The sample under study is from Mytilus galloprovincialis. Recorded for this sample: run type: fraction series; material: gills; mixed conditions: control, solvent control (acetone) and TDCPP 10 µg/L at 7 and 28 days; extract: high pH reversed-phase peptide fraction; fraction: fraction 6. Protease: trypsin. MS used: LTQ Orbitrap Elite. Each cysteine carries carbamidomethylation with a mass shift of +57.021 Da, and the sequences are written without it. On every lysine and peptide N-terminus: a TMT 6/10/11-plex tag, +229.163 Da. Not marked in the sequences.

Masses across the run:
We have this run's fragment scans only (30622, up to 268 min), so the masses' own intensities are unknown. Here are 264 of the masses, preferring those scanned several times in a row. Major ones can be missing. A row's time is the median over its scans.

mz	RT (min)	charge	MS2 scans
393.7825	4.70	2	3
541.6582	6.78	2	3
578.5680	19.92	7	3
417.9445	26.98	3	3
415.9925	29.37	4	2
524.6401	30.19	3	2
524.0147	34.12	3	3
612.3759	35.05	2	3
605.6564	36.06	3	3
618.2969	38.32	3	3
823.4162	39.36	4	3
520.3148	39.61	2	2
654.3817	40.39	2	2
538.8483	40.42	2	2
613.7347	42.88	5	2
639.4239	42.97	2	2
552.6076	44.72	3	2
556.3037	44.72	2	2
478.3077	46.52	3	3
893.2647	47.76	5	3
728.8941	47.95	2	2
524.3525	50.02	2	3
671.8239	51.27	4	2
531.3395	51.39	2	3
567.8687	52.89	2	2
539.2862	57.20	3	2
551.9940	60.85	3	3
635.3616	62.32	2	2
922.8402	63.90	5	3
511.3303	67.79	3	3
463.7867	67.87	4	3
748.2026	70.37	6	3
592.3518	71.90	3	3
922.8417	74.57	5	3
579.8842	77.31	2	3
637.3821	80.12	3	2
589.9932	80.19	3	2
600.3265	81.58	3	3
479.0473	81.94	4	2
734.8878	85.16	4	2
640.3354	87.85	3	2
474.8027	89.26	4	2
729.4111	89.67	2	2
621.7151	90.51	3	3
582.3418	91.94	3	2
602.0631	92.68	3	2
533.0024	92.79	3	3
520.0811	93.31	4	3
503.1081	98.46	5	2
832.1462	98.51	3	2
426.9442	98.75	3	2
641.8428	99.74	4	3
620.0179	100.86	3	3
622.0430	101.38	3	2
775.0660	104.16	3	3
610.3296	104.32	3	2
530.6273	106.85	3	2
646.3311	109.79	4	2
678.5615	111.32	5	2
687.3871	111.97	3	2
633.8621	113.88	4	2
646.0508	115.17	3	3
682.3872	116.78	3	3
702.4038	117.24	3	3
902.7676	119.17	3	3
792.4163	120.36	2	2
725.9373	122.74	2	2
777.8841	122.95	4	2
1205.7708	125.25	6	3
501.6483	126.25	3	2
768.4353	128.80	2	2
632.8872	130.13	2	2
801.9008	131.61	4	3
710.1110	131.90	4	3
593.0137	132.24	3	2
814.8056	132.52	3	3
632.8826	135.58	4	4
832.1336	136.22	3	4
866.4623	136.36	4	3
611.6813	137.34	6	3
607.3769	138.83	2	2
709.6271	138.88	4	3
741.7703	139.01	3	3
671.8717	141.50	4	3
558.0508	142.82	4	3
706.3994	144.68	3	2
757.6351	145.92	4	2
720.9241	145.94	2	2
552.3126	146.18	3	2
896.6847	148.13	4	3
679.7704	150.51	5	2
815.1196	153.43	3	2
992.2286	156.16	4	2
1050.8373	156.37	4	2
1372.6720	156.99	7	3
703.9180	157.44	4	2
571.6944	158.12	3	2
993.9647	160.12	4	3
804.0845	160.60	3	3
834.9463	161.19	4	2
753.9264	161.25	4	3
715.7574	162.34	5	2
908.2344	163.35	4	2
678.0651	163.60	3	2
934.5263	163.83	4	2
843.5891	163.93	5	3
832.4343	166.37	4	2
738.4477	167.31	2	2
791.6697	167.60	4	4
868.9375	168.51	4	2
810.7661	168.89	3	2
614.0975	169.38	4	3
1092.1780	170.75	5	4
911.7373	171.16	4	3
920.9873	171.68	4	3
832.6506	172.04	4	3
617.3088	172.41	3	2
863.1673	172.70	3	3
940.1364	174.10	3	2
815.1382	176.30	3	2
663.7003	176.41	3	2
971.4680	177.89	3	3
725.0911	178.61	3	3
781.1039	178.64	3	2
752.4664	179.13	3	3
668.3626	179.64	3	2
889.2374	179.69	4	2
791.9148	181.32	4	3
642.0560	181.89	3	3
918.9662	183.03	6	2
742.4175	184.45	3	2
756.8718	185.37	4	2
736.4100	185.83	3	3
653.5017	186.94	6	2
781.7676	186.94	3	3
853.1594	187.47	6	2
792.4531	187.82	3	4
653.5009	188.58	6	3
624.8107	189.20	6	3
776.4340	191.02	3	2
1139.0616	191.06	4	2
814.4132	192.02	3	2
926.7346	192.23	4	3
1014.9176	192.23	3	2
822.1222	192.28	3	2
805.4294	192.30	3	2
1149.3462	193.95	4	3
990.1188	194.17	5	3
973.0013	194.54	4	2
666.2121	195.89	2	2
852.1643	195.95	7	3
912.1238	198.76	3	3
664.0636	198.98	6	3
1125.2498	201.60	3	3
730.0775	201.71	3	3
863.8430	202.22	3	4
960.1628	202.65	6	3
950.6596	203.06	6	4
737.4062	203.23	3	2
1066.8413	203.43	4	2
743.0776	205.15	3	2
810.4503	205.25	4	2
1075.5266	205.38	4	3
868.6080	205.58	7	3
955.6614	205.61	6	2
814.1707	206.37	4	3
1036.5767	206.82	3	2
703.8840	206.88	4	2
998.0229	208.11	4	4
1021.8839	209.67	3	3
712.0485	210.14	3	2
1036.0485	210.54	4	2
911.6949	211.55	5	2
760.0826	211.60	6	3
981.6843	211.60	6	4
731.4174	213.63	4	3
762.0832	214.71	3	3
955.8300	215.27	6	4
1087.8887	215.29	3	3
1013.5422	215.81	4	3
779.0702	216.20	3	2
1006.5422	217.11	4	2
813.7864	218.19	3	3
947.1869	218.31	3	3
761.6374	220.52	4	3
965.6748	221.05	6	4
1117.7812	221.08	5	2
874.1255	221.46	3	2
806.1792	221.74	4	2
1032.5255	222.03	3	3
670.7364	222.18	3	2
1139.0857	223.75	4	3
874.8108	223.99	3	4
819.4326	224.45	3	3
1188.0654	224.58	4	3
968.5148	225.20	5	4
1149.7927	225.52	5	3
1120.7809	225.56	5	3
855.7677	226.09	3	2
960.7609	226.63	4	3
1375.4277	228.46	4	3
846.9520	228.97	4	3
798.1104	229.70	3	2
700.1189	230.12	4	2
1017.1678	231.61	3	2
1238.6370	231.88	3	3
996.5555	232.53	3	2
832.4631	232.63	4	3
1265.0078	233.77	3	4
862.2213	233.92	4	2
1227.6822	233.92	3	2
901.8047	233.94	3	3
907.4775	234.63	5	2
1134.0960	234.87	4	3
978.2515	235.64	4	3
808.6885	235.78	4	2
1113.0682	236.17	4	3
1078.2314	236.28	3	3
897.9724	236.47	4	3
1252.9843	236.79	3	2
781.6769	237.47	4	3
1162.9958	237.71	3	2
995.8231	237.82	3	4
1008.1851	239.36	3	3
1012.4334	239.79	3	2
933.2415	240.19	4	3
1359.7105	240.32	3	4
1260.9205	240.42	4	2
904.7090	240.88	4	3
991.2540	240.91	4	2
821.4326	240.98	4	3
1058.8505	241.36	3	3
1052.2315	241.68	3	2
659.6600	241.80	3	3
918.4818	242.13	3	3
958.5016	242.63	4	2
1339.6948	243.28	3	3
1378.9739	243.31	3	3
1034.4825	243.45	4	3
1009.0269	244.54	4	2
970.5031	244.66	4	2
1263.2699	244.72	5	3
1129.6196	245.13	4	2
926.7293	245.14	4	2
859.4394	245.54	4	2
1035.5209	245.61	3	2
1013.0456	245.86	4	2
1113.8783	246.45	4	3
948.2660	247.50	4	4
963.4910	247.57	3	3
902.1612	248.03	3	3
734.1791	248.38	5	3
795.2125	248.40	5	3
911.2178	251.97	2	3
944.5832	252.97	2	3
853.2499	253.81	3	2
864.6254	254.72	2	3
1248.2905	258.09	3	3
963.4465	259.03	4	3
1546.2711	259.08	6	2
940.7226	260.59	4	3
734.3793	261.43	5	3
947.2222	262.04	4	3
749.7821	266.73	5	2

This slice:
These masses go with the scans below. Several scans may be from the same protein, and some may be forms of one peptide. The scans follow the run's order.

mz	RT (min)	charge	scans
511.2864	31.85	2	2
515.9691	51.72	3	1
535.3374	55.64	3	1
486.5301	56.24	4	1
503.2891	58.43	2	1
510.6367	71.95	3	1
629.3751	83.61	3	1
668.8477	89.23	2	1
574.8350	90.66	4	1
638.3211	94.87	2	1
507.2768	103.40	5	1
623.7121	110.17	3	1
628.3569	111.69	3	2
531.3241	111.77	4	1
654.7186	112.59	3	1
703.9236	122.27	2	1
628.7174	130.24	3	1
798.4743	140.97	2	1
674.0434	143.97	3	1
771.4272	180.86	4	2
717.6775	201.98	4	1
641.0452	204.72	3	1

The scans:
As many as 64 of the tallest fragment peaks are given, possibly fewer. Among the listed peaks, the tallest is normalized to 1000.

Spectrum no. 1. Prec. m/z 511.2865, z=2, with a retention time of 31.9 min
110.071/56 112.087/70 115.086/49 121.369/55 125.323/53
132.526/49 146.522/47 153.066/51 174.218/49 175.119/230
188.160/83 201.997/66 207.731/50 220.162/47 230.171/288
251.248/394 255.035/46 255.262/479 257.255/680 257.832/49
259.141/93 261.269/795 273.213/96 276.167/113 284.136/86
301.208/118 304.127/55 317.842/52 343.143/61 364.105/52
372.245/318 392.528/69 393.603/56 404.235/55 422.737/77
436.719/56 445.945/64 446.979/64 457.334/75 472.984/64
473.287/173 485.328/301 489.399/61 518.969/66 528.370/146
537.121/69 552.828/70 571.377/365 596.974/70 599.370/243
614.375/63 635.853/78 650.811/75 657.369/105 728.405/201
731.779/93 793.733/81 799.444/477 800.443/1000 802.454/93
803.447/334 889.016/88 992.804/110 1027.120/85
Assignments: 175.119 y1 | 276.167 y2 | 301.208 b1 | 372.245 b2 | 485.328 b3 | 599.370 b4 | 259.141 y2-NH3 | 657.369 y6-CH4SO | 273.213 a1 | 457.334 a3 | 571.377 a4 | 112.087 imm. R-NH3 | 230.171 tag ion
Proposed peptide: AAINM(+15.99)TR, 98%
Source protein: EF-hand domain-containing protein (MGAL_10B074860, A0A8B6GHU1)

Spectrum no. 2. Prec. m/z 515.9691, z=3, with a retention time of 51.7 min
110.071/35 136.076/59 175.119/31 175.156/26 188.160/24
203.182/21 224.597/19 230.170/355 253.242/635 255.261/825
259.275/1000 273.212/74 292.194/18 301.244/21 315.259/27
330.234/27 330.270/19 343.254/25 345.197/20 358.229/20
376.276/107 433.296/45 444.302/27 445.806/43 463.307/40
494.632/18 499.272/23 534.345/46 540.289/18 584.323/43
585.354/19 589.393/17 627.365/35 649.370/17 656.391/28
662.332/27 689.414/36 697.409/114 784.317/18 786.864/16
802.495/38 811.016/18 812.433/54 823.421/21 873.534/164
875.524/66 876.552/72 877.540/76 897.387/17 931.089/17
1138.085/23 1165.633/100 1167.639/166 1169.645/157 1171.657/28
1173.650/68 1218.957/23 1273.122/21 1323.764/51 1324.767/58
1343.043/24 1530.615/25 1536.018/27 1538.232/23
Assignments: 376.276 y1 | 463.307 y2 | 534.345 y3 | 697.409 y4 | 812.433 y5 | 585.354 y6++ | 136.076 imm. Y | 230.170 tag ion
Proposed peptide: M(+15.99)KDYASK, 90%
Source protein: phenylalanine 4-monooxygenase (MGAL_10B034355, A0A8B6G0G5)

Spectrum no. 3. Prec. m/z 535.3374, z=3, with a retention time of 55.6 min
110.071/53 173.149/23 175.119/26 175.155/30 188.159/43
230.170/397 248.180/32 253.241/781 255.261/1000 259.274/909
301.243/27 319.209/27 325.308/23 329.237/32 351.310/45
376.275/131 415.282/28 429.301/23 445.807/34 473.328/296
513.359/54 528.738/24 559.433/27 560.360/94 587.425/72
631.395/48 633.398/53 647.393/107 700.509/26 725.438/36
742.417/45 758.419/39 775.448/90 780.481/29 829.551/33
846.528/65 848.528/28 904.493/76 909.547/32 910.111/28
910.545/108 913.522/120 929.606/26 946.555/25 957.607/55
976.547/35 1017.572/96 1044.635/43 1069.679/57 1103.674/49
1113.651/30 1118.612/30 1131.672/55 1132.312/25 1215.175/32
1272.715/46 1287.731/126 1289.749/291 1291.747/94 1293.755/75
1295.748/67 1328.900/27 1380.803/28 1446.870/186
Assignments: 376.275 y1 | 473.328 y2 | 560.360 y3 | 647.393 y4 | 775.448 y5 | 904.493 y6 | 1017.572 y7 | 587.425 b1 | 700.509 b2 | 829.551 b3 | 415.282 b3++ | 957.607 b4 | 1044.635 b5 | 1131.672 b6 | 758.419 y5-NH3 | 1113.651 b6-H2O | 559.433 a1 | 1103.674 a6 | 230.170 tag ion
Proposed peptide: KLEQSSPK, 99%
Source protein: Microtubule-associated protein (MGAL_10B025364, A0A8B6F2Y5)

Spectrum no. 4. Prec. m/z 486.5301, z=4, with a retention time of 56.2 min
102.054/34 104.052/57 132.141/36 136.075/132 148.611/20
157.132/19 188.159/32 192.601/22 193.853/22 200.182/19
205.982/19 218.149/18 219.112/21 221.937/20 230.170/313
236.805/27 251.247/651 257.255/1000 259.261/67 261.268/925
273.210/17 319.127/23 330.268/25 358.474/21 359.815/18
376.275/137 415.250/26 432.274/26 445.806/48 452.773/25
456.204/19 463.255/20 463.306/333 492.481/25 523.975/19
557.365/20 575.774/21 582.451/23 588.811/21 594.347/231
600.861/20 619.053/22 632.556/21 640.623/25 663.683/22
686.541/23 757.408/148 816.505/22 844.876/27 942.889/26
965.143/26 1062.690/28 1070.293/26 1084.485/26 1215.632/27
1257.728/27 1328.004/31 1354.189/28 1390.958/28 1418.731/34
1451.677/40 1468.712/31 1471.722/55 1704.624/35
Assignments: 376.275 y1 | 463.306 y2 | 594.347 y3 | 757.408 y4 | 415.250 b2 | 273.210 a1 | 102.054 imm. E | 104.052 imm. M | 136.075 imm. Y | 230.170 tag ion
Proposed peptide: ANRKEEYMSK, 99%
Source protein: EF-hand domain-containing protein (MGAL_10B074860, A0A8B6GHU1)

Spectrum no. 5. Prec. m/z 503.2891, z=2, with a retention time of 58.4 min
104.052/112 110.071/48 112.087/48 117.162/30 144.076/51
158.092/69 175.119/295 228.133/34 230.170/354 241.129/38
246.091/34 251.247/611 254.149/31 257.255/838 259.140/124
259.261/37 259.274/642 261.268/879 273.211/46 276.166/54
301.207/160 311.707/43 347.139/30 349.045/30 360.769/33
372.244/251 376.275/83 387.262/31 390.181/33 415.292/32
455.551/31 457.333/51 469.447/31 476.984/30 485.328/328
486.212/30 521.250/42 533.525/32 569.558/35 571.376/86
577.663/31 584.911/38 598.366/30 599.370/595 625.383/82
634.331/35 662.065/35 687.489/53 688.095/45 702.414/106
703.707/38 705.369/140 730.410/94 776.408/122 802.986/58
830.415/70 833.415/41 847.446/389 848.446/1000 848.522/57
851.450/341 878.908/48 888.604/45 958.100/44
Against scan 1, the neutral mass is about 15.99 Da lighter. Recurring here: scan 1's b1, b2, b3, b4, y1 and y2.
Assignments: 175.119 y1 | 276.166 y2 | 521.250 y4 | 634.331 y5 | 705.369 y6 | 301.207 b1 | 372.244 b2 | 485.328 b3 | 599.370 b4 | 730.410 b5 | 158.092 y1-NH3 | 259.140 y2-NH3 | 390.181 y3-NH3 | 273.211 a1 | 457.333 a3 | 571.376 a4 | 702.414 a5 | 347.139 int NMT | 104.052 imm. M | 112.087 imm. R-NH3 | 230.170 tag ion
Proposed peptide: AAINMTR, 99%
Source protein: EF-hand domain-containing protein (MGAL_10B074860, A0A8B6GHU1)

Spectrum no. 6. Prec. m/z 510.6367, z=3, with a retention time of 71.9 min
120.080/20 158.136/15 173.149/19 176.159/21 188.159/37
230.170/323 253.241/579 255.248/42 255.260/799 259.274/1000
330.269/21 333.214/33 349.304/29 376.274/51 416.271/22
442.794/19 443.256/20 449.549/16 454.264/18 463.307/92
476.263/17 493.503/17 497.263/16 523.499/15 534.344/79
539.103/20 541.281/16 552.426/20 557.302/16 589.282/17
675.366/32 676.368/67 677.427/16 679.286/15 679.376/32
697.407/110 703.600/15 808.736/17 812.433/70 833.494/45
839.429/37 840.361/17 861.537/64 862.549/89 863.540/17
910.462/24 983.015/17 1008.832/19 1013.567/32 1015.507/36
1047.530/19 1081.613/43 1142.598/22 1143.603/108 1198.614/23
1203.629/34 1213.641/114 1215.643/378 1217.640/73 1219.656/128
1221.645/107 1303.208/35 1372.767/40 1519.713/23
Against scan 2, this peptide measures about 16.00 Da lighter. Recurring here: that scan's y1, y2, y3, y4 and y5.
Assignments: 376.274 y1 | 463.307 y2 | 534.344 y3 | 697.407 y4 | 812.433 y5 | 833.494 b3 | 333.214 a1 | 230.170 tag ion
Proposed peptide: MKDYASK, 90%
Source protein: phenylalanine 4-monooxygenase (MGAL_10B034355, A0A8B6G0G5)

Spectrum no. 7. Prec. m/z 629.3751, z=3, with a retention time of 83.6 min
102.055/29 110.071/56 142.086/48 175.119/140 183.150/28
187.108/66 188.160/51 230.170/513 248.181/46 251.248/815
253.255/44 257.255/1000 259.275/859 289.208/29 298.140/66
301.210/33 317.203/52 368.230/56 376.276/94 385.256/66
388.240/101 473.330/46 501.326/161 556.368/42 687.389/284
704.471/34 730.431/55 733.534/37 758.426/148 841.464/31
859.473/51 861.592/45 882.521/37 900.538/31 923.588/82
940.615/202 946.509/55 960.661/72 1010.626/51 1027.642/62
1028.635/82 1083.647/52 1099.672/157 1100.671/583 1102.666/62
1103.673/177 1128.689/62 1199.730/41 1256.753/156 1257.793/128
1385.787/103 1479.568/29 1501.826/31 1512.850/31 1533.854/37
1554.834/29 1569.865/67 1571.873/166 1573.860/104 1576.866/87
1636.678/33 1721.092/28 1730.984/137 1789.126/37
Assignments: 175.119 y1 | 385.256 y3 | 940.615 y6 | 1027.642 y7 | 1128.689 y8 | 1199.730 y9 | 1256.753 y10 | 1385.787 y11 | 317.203 b1 | 388.240 b2 | 501.326 b3 | 687.389 b5 | 758.426 b6 | 859.473 b7 | 946.509 b8 | 368.230 y3-NH3 | 923.588 y6-NH3 | 1010.626 y7-NH3 | 841.464 b7-H2O | 289.208 a1 | 473.330 a3 | 730.431 a6 | 556.368 int PTK | 102.055 imm. E | 230.170 tag ion
Proposed peptide: SALEGATSPTKPLR, 99%
Source protein: Microtubule-associated protein (MGAL_10B025364, A0A8B6F2Y5)

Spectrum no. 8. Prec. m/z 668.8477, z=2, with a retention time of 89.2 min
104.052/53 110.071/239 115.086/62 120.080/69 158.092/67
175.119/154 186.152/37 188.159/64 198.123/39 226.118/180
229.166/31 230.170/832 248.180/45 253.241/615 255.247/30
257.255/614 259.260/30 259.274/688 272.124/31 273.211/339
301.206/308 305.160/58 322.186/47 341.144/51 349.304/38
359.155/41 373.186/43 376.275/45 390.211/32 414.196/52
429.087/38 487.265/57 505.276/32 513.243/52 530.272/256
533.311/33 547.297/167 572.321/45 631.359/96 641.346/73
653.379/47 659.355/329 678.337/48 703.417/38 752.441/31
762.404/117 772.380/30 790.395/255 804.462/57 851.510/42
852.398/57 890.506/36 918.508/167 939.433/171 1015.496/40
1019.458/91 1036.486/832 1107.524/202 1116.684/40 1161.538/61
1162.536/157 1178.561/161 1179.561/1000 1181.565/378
Assignments: 175.119 y1 | 322.186 y2 | 547.297 y4 | 678.337 y5 | 852.398 y7 | 939.433 y8 | 1036.486 y9 | 301.206 b1 | 572.321 b4 | 659.355 b5 | 790.395 b6 | 1015.496 b8 | 158.092 y1-NH3 | 305.160 y2-NH3 | 530.272 y4-NH3 | 1019.458 y9-NH3 | 641.346 b5-H2O | 772.380 b6-H2O | 273.211 a1 | 631.359 a5 | 762.404 a6 | 272.124 int PSS | 359.155 int PSSS | 373.186 int PQF | 104.052 imm. M | 120.080 imm. F | 230.170 tag ion
Proposed peptide: APSSSMPQFR, 99%
Source protein: NAD-dependent protein deacylase (MGAL_10B020196, A0A8B6D7Z2)

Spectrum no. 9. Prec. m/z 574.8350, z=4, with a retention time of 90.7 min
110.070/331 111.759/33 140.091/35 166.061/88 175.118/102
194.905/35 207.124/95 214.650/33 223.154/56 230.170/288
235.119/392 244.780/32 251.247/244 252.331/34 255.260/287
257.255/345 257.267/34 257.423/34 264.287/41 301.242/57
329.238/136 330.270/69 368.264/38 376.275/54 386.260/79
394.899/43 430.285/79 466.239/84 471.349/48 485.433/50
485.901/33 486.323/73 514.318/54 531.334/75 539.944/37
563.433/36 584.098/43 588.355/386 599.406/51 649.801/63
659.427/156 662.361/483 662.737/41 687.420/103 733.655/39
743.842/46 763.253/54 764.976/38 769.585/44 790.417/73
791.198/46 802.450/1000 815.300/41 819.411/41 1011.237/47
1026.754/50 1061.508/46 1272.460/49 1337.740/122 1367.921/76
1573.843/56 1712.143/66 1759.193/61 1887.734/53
Assignments: 175.118 y1 | 466.239 y4 | 662.361 y6 | 790.417 y7 | 329.238 b1 | 430.285 b2 | 531.334 b3 | 588.355 b4 | 687.420 b5 | 802.450 b6 | 301.242 a1 | 659.427 a5 | 207.124 int PH-CO | 235.119 int PH | 471.349 int IK | 486.323 int KQ | 599.406 int IKQ | 110.070 imm. H | 230.170 tag ion
Proposed peptide: VTTGVDPHIKQPVYGAR, 99%
Source protein: a variant or close relative of EF-hand domain-containing protein (MGAL_10B074860, A0A8B6GHU1)

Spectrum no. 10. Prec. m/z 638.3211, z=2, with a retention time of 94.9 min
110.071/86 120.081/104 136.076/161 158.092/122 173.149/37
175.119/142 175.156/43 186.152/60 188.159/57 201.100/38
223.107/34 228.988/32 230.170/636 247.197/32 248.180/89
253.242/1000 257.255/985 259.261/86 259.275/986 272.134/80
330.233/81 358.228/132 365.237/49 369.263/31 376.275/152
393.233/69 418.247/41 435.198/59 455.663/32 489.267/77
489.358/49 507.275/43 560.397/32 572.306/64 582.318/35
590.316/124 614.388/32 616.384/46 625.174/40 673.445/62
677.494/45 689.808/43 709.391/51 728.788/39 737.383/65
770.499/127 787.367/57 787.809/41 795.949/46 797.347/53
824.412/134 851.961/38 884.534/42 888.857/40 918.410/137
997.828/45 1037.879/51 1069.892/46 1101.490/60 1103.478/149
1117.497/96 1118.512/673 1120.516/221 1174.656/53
Assignments: 175.119 y1 | 787.367 y7 | 918.410 y8 | 358.228 b1 | 489.267 b2 | 590.316 b3 | 737.383 b4 | 824.412 b5 | 158.092 y1-NH3 | 272.134 y3-NH3 | 435.198 y4-NH3 | 572.306 b3-H2O | 330.233 a1 | 709.391 a4 | 120.081 imm. F | 136.076 imm. Y | 230.170 tag ion
Proposed peptide: QMTFSYGGR, 99%
Source protein: Uncharacterized protein (MGAL_10B087187, A0A8B6HFI2)

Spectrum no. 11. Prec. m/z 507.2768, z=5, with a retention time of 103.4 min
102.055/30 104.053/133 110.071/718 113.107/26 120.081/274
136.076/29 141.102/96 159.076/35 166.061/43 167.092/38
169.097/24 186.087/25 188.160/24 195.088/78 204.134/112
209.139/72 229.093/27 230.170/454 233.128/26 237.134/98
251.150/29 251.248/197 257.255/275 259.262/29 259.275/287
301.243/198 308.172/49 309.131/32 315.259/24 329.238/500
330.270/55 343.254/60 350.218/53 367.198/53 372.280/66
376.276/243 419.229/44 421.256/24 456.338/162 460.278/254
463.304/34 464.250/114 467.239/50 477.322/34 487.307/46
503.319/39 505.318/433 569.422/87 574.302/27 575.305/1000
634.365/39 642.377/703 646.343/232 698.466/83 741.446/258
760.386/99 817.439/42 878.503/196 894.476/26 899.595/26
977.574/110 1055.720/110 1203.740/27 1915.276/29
Assignments: 376.276 y1 | 505.318 y2 | 642.377 y3 | 741.446 y4 | 878.503 y5 | 977.574 y6 | 1203.740 y8 | 329.238 b1 | 460.278 b2 | 575.305 b3 | 646.343 b4 | 760.386 b5 | 487.307 y2-H2O | 301.243 a1 | 167.092 int GH-CO | 186.087 int AN | 195.088 int GH | 209.139 int VH-CO | 229.093 int NN | 237.134 int VH | 251.150 int HL | 308.172 int GHL | 309.131 int NGH | 350.218 int LVH | 421.256 int GHLL | 463.304 int HLLV | 102.055 imm. E | 104.053 imm. M | 110.071 imm. H | 120.081 imm. F | 230.170 tag ion
Proposed peptide: VMDANNFNGHLLVHVHEK, 99%
Source protein: EF-hand domain-containing protein (MGAL_10B074860, A0A8B6GHU1)

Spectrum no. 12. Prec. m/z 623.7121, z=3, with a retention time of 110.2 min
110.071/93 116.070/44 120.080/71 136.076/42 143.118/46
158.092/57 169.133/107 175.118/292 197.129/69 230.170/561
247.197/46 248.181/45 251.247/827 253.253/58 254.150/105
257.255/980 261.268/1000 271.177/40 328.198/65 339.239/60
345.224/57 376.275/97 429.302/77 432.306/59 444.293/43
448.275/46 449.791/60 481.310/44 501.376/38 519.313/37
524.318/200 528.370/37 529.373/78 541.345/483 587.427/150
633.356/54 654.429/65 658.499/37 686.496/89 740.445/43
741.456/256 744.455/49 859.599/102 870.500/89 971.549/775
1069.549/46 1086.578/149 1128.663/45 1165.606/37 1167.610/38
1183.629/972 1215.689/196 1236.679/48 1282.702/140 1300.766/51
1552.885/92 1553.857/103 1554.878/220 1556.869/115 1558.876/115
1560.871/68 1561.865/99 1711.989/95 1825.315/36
Assignments: 175.118 y1 | 345.224 y3 | 444.293 y4 | 541.345 y5 | 271.177 y5++ | 654.429 y6 | 741.456 y7 | 870.500 y8 | 971.549 y9 | 1086.578 y10 | 1183.629 y11 | 1282.702 y12 | 587.427 b1 | 686.496 b2 | 449.791 b4++ | 1128.663 b6 | 1215.689 b7 | 158.092 y1-NH3 | 328.198 y3-NH3 | 524.318 y5-NH3 | 1069.549 y10-NH3 | 658.499 a2 | 169.133 int VP-CO | 197.129 int VP | 254.150 int PVG | 230.170 tag ion
Proposed peptide: KVPDTESIPVGLR, 99%
Source protein: EF-hand domain-containing protein (MGAL_10B074860, A0A8B6GHU1)

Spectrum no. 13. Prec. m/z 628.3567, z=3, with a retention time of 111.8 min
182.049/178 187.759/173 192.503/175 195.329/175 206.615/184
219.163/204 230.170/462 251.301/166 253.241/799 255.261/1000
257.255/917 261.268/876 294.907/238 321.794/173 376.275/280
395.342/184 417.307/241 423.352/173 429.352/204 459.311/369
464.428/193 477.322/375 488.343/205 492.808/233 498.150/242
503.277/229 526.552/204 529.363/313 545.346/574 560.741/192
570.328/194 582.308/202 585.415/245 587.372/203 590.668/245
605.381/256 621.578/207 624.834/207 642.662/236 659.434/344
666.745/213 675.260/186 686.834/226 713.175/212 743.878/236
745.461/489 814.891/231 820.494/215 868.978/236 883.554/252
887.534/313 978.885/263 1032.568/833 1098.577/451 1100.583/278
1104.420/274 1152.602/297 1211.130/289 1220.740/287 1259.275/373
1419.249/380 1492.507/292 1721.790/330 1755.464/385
Assignments: 376.275 y1 | 477.322 y2 | 605.381 y3 | 545.346 b3 | 745.461 b5 | 1032.568 b8 | 459.311 y2-H2O | 587.372 y3-H2O | 230.170 tag ion
Proposed peptide: ITTLSSAEM(+15.99)VQTK, 99%
Source protein: EF-hand domain-containing protein (MGAL_10B074860, A0A8B6GHU1)

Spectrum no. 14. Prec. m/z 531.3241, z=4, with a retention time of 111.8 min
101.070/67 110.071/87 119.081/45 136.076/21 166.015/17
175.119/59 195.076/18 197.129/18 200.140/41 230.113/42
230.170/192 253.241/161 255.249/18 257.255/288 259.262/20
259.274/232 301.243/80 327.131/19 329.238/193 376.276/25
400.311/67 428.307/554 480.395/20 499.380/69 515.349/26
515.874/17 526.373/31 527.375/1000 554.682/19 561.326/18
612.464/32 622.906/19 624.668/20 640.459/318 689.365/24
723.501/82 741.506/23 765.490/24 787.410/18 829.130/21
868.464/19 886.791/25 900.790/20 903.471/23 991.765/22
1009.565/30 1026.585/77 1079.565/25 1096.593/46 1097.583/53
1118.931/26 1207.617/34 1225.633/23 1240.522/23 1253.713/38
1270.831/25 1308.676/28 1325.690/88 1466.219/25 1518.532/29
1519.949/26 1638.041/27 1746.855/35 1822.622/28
Assignments: 175.119 y1 | 1026.585 y6 | 1253.713 y8 | 329.238 b1 | 428.307 b2 | 527.375 b3 | 640.459 b4 | 741.506 b5 | 515.349 y2-NH3 | 765.490 y4-NH3 | 1009.565 y6-NH3 | 723.501 b5-H2O | 301.243 a1 | 400.311 a2 | 499.380 a3 | 612.464 a4 | 230.113 int TQ | 101.070 imm. Q | 110.071 imm. H | 230.170 tag ion
Proposed peptide: VVVITQNIDELHKR, 99%
Source protein: NAD-dependent protein deacylase (MGAL_10B020196, A0A8B6D7Z2)

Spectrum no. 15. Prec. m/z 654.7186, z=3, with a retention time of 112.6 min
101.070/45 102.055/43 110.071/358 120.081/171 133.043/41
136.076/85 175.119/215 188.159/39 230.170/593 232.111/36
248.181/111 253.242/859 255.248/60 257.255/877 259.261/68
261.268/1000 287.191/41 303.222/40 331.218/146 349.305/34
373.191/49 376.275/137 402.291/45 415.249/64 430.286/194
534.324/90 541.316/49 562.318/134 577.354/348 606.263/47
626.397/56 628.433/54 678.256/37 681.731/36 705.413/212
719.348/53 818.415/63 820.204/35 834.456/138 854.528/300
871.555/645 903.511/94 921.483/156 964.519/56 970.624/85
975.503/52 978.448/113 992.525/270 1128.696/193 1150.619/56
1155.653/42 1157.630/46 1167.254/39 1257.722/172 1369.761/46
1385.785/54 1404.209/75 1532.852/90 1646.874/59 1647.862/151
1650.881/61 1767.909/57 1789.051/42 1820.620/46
Assignments: 175.119 y1 | 871.555 y5 | 970.624 y6 | 1128.696 y8 | 1385.785 y10 | 1532.852 y11 | 331.218 b1 | 430.286 b2 | 577.354 b3 | 705.413 b4 | 834.456 b5 | 921.483 b6 | 992.525 b7 | 628.433 y3-NH3 | 854.528 y5-NH3 | 975.503 b7-NH3 | 303.222 a1 | 402.291 a2 | 101.070 imm. Q | 102.055 imm. E | 120.081 imm. F | 230.170 tag ion
Proposed peptide: TVFQESAVPEIKR, 99%
Source protein: Uncharacterized protein (MGAL_10B005902, A0A8B6GYD3)

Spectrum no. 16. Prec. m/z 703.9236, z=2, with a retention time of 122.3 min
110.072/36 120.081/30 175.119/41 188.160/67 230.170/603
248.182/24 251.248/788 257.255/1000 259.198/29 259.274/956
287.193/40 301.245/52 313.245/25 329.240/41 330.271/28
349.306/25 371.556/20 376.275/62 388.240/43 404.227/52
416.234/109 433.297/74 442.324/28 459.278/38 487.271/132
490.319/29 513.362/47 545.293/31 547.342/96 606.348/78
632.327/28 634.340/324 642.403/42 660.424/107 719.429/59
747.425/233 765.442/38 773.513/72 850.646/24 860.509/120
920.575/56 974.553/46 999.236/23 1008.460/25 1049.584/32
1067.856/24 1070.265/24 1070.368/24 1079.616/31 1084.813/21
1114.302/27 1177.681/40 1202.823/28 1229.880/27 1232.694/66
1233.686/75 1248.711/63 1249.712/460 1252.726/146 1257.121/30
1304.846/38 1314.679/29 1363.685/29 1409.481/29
Assignments: 376.275 y1 | 433.297 y2 | 547.342 y3 | 660.424 y4 | 773.513 y5 | 920.575 y6 | 287.193 b1 | 416.234 b2 | 487.271 b3 | 634.340 b4 | 747.425 b5 | 860.509 b6 | 974.553 b7 | 259.198 a1 | 388.240 a2 | 459.278 a3 | 606.348 a4 | 719.429 a5 | 120.081 imm. F | 230.170 tag ion
Proposed peptide: GEAFILNGK, 99%
Source protein: UspA domain-containing protein (MGAL_10B067044, A0A8B6GA85)

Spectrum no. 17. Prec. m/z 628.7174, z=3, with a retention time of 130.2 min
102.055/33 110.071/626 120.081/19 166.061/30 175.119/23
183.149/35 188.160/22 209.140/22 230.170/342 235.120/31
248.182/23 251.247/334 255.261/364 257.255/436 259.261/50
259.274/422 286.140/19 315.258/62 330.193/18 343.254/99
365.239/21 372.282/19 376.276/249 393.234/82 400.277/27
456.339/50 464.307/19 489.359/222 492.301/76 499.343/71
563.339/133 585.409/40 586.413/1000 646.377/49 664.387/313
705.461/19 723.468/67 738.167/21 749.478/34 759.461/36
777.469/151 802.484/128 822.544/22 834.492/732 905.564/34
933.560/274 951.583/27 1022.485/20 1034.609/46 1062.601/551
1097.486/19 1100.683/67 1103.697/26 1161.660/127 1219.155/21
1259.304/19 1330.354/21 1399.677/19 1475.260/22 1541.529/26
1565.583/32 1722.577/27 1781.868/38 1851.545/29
Assignments: 376.276 y1 | 489.359 y2 | 586.413 y3 | 723.468 y4 | 822.544 y5 | 951.583 y6 | 393.234 b1 | 492.301 b2 | 563.339 b3 | 664.387 b4 | 777.469 b5 | 834.492 b6 | 933.560 b7 | 1062.601 b8 | 705.461 y4-H2O | 646.377 b4-H2O | 759.461 b5-H2O | 365.239 a1 | 464.307 a2 | 749.478 a5 | 905.564 a7 | 1034.609 a8 | 235.120 int HP | 286.140 int GVE | 102.055 imm. E | 110.071 imm. H | 230.170 tag ion
Proposed peptide: YVATLGVEVHPLK, 99%
Source protein: GTP-binding nuclear protein (MGAL_10B061230, A0A140H125)

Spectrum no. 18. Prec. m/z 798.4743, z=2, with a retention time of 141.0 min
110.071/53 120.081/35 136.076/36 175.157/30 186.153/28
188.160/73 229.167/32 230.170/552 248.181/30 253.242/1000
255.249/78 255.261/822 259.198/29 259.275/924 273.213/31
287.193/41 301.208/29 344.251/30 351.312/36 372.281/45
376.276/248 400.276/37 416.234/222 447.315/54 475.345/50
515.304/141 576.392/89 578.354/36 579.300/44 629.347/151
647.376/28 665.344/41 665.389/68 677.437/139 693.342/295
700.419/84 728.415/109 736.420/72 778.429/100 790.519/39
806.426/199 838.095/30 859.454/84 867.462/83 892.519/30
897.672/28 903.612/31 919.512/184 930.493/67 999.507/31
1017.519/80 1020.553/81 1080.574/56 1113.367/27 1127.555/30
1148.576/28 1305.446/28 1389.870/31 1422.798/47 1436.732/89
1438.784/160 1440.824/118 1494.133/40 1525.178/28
Assignments: 376.276 y1 | 475.345 y2 | 576.392 y3 | 677.437 y4 | 790.519 y5 | 903.612 y6 | 301.208 b1 | 416.234 b2 | 579.300 b3 | 693.342 b4 | 806.426 b5 | 919.512 b6 | 1020.553 b7 | 273.213 a1 | 665.344 a4 | 778.429 a5 | 136.076 imm. Y | 230.170 tag ion
Proposed peptide: ADYNLLTTVK, 99%
Source protein: Leucine-rich repeat-containing protein 23 (MGAL_10B078469, A0A8B6G4D5)
Probable second peptide in the scan: GLDNVMASMAK [z=2] - 400.276 b2 | 447.315 y2 | 515.304 b3 | 578.354 y3 | 629.347 b4 | 665.389 y4 | 728.415 b5 | 736.420 y5 | 859.454 b6 | 867.462 y6 | 930.493 b7 | 1017.519 b8 | 1080.574 y8

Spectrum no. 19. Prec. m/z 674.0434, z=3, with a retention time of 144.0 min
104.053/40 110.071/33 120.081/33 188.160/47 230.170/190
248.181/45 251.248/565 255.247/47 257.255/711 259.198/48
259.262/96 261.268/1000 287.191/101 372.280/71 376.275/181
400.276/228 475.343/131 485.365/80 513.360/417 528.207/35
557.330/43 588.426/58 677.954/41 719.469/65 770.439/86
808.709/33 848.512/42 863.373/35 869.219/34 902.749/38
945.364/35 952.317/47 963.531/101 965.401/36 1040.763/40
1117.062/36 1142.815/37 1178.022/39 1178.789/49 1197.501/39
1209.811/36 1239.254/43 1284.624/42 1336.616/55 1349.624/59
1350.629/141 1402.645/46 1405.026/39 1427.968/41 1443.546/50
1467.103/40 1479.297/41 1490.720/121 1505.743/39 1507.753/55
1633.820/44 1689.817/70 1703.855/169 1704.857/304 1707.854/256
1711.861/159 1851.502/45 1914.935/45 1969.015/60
Assignments: 376.275 y1 | 475.343 y2 | 588.426 y3 | 719.469 y4 | 848.512 y5 | 963.531 y6 | 1507.753 y10 | 287.191 b1 | 400.276 b2 | 513.360 b3 | 770.439 b5 | 1490.720 y10-NH3 | 1284.624 b9-NH3 | 259.198 a1 | 372.280 a2 | 485.365 a3 | 104.053 imm. M | 230.170 tag ion
Proposed peptide: GLIPCMRDEMLVK, 99%
Source protein: EF-hand domain-containing protein (MGAL_10B074860, A0A8B6GHU1)

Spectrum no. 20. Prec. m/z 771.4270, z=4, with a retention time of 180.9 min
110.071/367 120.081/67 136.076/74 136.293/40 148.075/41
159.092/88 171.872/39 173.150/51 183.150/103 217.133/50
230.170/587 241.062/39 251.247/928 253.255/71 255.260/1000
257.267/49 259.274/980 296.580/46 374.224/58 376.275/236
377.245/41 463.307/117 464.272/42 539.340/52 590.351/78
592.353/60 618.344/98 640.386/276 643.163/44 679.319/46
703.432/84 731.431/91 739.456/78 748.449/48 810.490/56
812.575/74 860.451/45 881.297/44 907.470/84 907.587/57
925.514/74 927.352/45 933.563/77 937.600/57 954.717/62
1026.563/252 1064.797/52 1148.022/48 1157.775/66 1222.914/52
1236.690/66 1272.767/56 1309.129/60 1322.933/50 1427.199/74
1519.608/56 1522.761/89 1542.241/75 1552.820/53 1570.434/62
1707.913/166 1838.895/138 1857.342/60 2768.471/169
Assignments: 376.275 y1 | 539.340 y2 | 640.386 y3 | 739.456 y4 | 810.490 y5 | 925.514 y6 | 1026.563 y7 | 1236.690 y9 | 1707.913 b13 | 110.071 imm. H | 136.076 imm. Y | 159.092 imm. W | 230.170 tag ion
Proposed peptide: GIPRPDVTWILDDHPITDAVTYK at M+2, 90%
Source protein: Ig-like domain-containing protein (MGAL_10B046470, A0A8B6D9M4)

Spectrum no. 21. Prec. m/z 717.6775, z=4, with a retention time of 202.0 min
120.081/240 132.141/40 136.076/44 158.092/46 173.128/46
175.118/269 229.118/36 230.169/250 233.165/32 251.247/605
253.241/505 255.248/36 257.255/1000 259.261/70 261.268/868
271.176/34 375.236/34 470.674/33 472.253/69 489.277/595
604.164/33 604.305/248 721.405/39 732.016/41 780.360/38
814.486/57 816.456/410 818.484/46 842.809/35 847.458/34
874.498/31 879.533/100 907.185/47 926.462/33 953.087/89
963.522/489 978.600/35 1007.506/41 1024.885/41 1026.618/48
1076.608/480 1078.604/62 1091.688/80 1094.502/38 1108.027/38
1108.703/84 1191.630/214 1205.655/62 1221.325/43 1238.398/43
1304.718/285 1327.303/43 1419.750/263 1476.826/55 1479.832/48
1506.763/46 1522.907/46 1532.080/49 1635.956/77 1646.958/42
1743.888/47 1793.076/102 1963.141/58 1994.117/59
Assignments: 175.118 y1 | 375.236 y3 | 489.277 y4 | 604.305 y5 | 816.456 y7 | 963.522 y8 | 1076.608 y9 | 1191.630 y10 | 1304.718 y11 | 1419.750 y12 | 879.533 b3 | 978.600 b4 | 1091.688 b5 | 953.087 b10++ | 1026.618 b11++ | 158.092 y1-NH3 | 271.176 y2-NH3 | 472.253 y4-NH3 | 229.118 int EV | 120.081 imm. F | 136.076 imm. Y | 230.169 tag ion
Proposed peptide: KYEVLKDLDLFVLDNSIR, 99%
Source protein: EF-hand domain-containing protein (MGAL_10B074860, A0A8B6GHU1)

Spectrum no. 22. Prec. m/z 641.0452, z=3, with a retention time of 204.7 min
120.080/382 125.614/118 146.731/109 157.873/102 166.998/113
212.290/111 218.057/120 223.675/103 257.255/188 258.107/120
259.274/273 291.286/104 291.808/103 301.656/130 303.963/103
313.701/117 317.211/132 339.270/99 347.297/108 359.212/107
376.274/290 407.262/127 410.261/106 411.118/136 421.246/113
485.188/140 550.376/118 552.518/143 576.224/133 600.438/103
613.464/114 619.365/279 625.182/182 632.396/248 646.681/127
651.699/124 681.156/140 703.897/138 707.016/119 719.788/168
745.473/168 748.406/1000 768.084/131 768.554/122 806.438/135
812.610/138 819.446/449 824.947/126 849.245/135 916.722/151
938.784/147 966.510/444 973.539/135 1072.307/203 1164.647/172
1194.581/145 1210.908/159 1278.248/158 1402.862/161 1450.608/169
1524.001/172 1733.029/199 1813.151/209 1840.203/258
Assignments: 376.274 y1 | 632.396 y3 | 745.473 y4 | 359.212 b1 | 619.365 b3 | 748.406 b4 | 819.446 b5 | 966.510 b6 | 120.080 imm. F
Proposed peptide: EFLEAFPLLQQK, 99%
Source protein: phenylalanine 4-monooxygenase (MGAL_10B034355, A0A8B6G0G5)

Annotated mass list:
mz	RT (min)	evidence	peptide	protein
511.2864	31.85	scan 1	AAINM(+15.99)TR	EF-hand domain-containing protein (A0A8B6GHU1)
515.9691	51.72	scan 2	M(+15.99)KDYASK	phenylalanine 4-monooxygenase (A0A8B6G0G5)
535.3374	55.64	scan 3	KLEQSSPK	Microtubule-associated protein (A0A8B6F2Y5)
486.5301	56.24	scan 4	ANRKEEYMSK	EF-hand domain-containing protein (A0A8B6GHU1)
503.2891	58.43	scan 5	AAINMTR	EF-hand domain-containing protein (A0A8B6GHU1)
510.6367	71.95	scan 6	MKDYASK	phenylalanine 4-monooxygenase (A0A8B6G0G5)
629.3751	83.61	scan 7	SALEGATSPTKPLR	Microtubule-associated protein (A0A8B6F2Y5)
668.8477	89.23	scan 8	APSSSMPQFR	NAD-dependent protein deacylase (A0A8B6D7Z2)
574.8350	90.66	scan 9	VTTGVDPHIKQPVYGAR	a variant or close relative of EF-hand domain-containing protein (A0A8B6GHU1)
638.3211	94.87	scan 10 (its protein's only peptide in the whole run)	QMTFSYGGR	Uncharacterized protein (A0A8B6HFI2) (rests on one peptide)
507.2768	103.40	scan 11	VMDANNFNGHLLVHVHEK	EF-hand domain-containing protein (A0A8B6GHU1)
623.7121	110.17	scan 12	KVPDTESIPVGLR	EF-hand domain-containing protein (A0A8B6GHU1)
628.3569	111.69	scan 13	ITTLSSAEM(+15.99)VQTK	EF-hand domain-containing protein (A0A8B6GHU1)
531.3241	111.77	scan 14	VVVITQNIDELHKR	NAD-dependent protein deacylase (A0A8B6D7Z2)
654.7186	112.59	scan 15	TVFQESAVPEIKR	Uncharacterized protein (A0A8B6GYD3)
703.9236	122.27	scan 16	GEAFILNGK	UspA domain-containing protein (A0A8B6GA85)
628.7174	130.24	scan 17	YVATLGVEVHPLK	GTP-binding nuclear protein (A0A140H125)
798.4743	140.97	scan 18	ADYNLLTTVK	Leucine-rich repeat-containing protein 23 (A0A8B6G4D5)
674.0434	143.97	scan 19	GLIPCMRDEMLVK	EF-hand domain-containing protein (A0A8B6GHU1)
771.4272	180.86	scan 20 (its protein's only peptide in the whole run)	GIPRPDVTWILDDHPITDAVTYK at M+2	Ig-like domain-containing protein (A0A8B6D9M4) (rests on one peptide)
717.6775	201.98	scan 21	KYEVLKDLDLFVLDNSIR	EF-hand domain-containing protein (A0A8B6GHU1)
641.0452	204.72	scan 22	EFLEAFPLLQQK	phenylalanine 4-monooxygenase (A0A8B6G0G5)

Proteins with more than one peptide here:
- Scans 1, 4, 5, 9, 11, 12, 13, 19 and 21: 8 peptides of EF-hand domain-containing protein (MGAL_10B074860, A0A8B6GHU1) or of its close relatives.
- Scans 2, 6 and 22: 2 peptides of phenylalanine 4-monooxygenase (MGAL_10B034355, A0A8B6G0G5). These scans cover residues 177-188 and 371-377 of its 428 residues.
- Scans 3 and 7: 2 peptides of Microtubule-associated protein (MGAL_10B025364, A0A8B6F2Y5). These scans cover residues 1652-1659 and 1776-1789 of its 2166 residues.
- Scans 8 and 14: 2 peptides of NAD-dependent protein deacylase (MGAL_10B020196, A0A8B6D7Z2). These scans cover residues 30-39 and 130-143 of its 304 residues.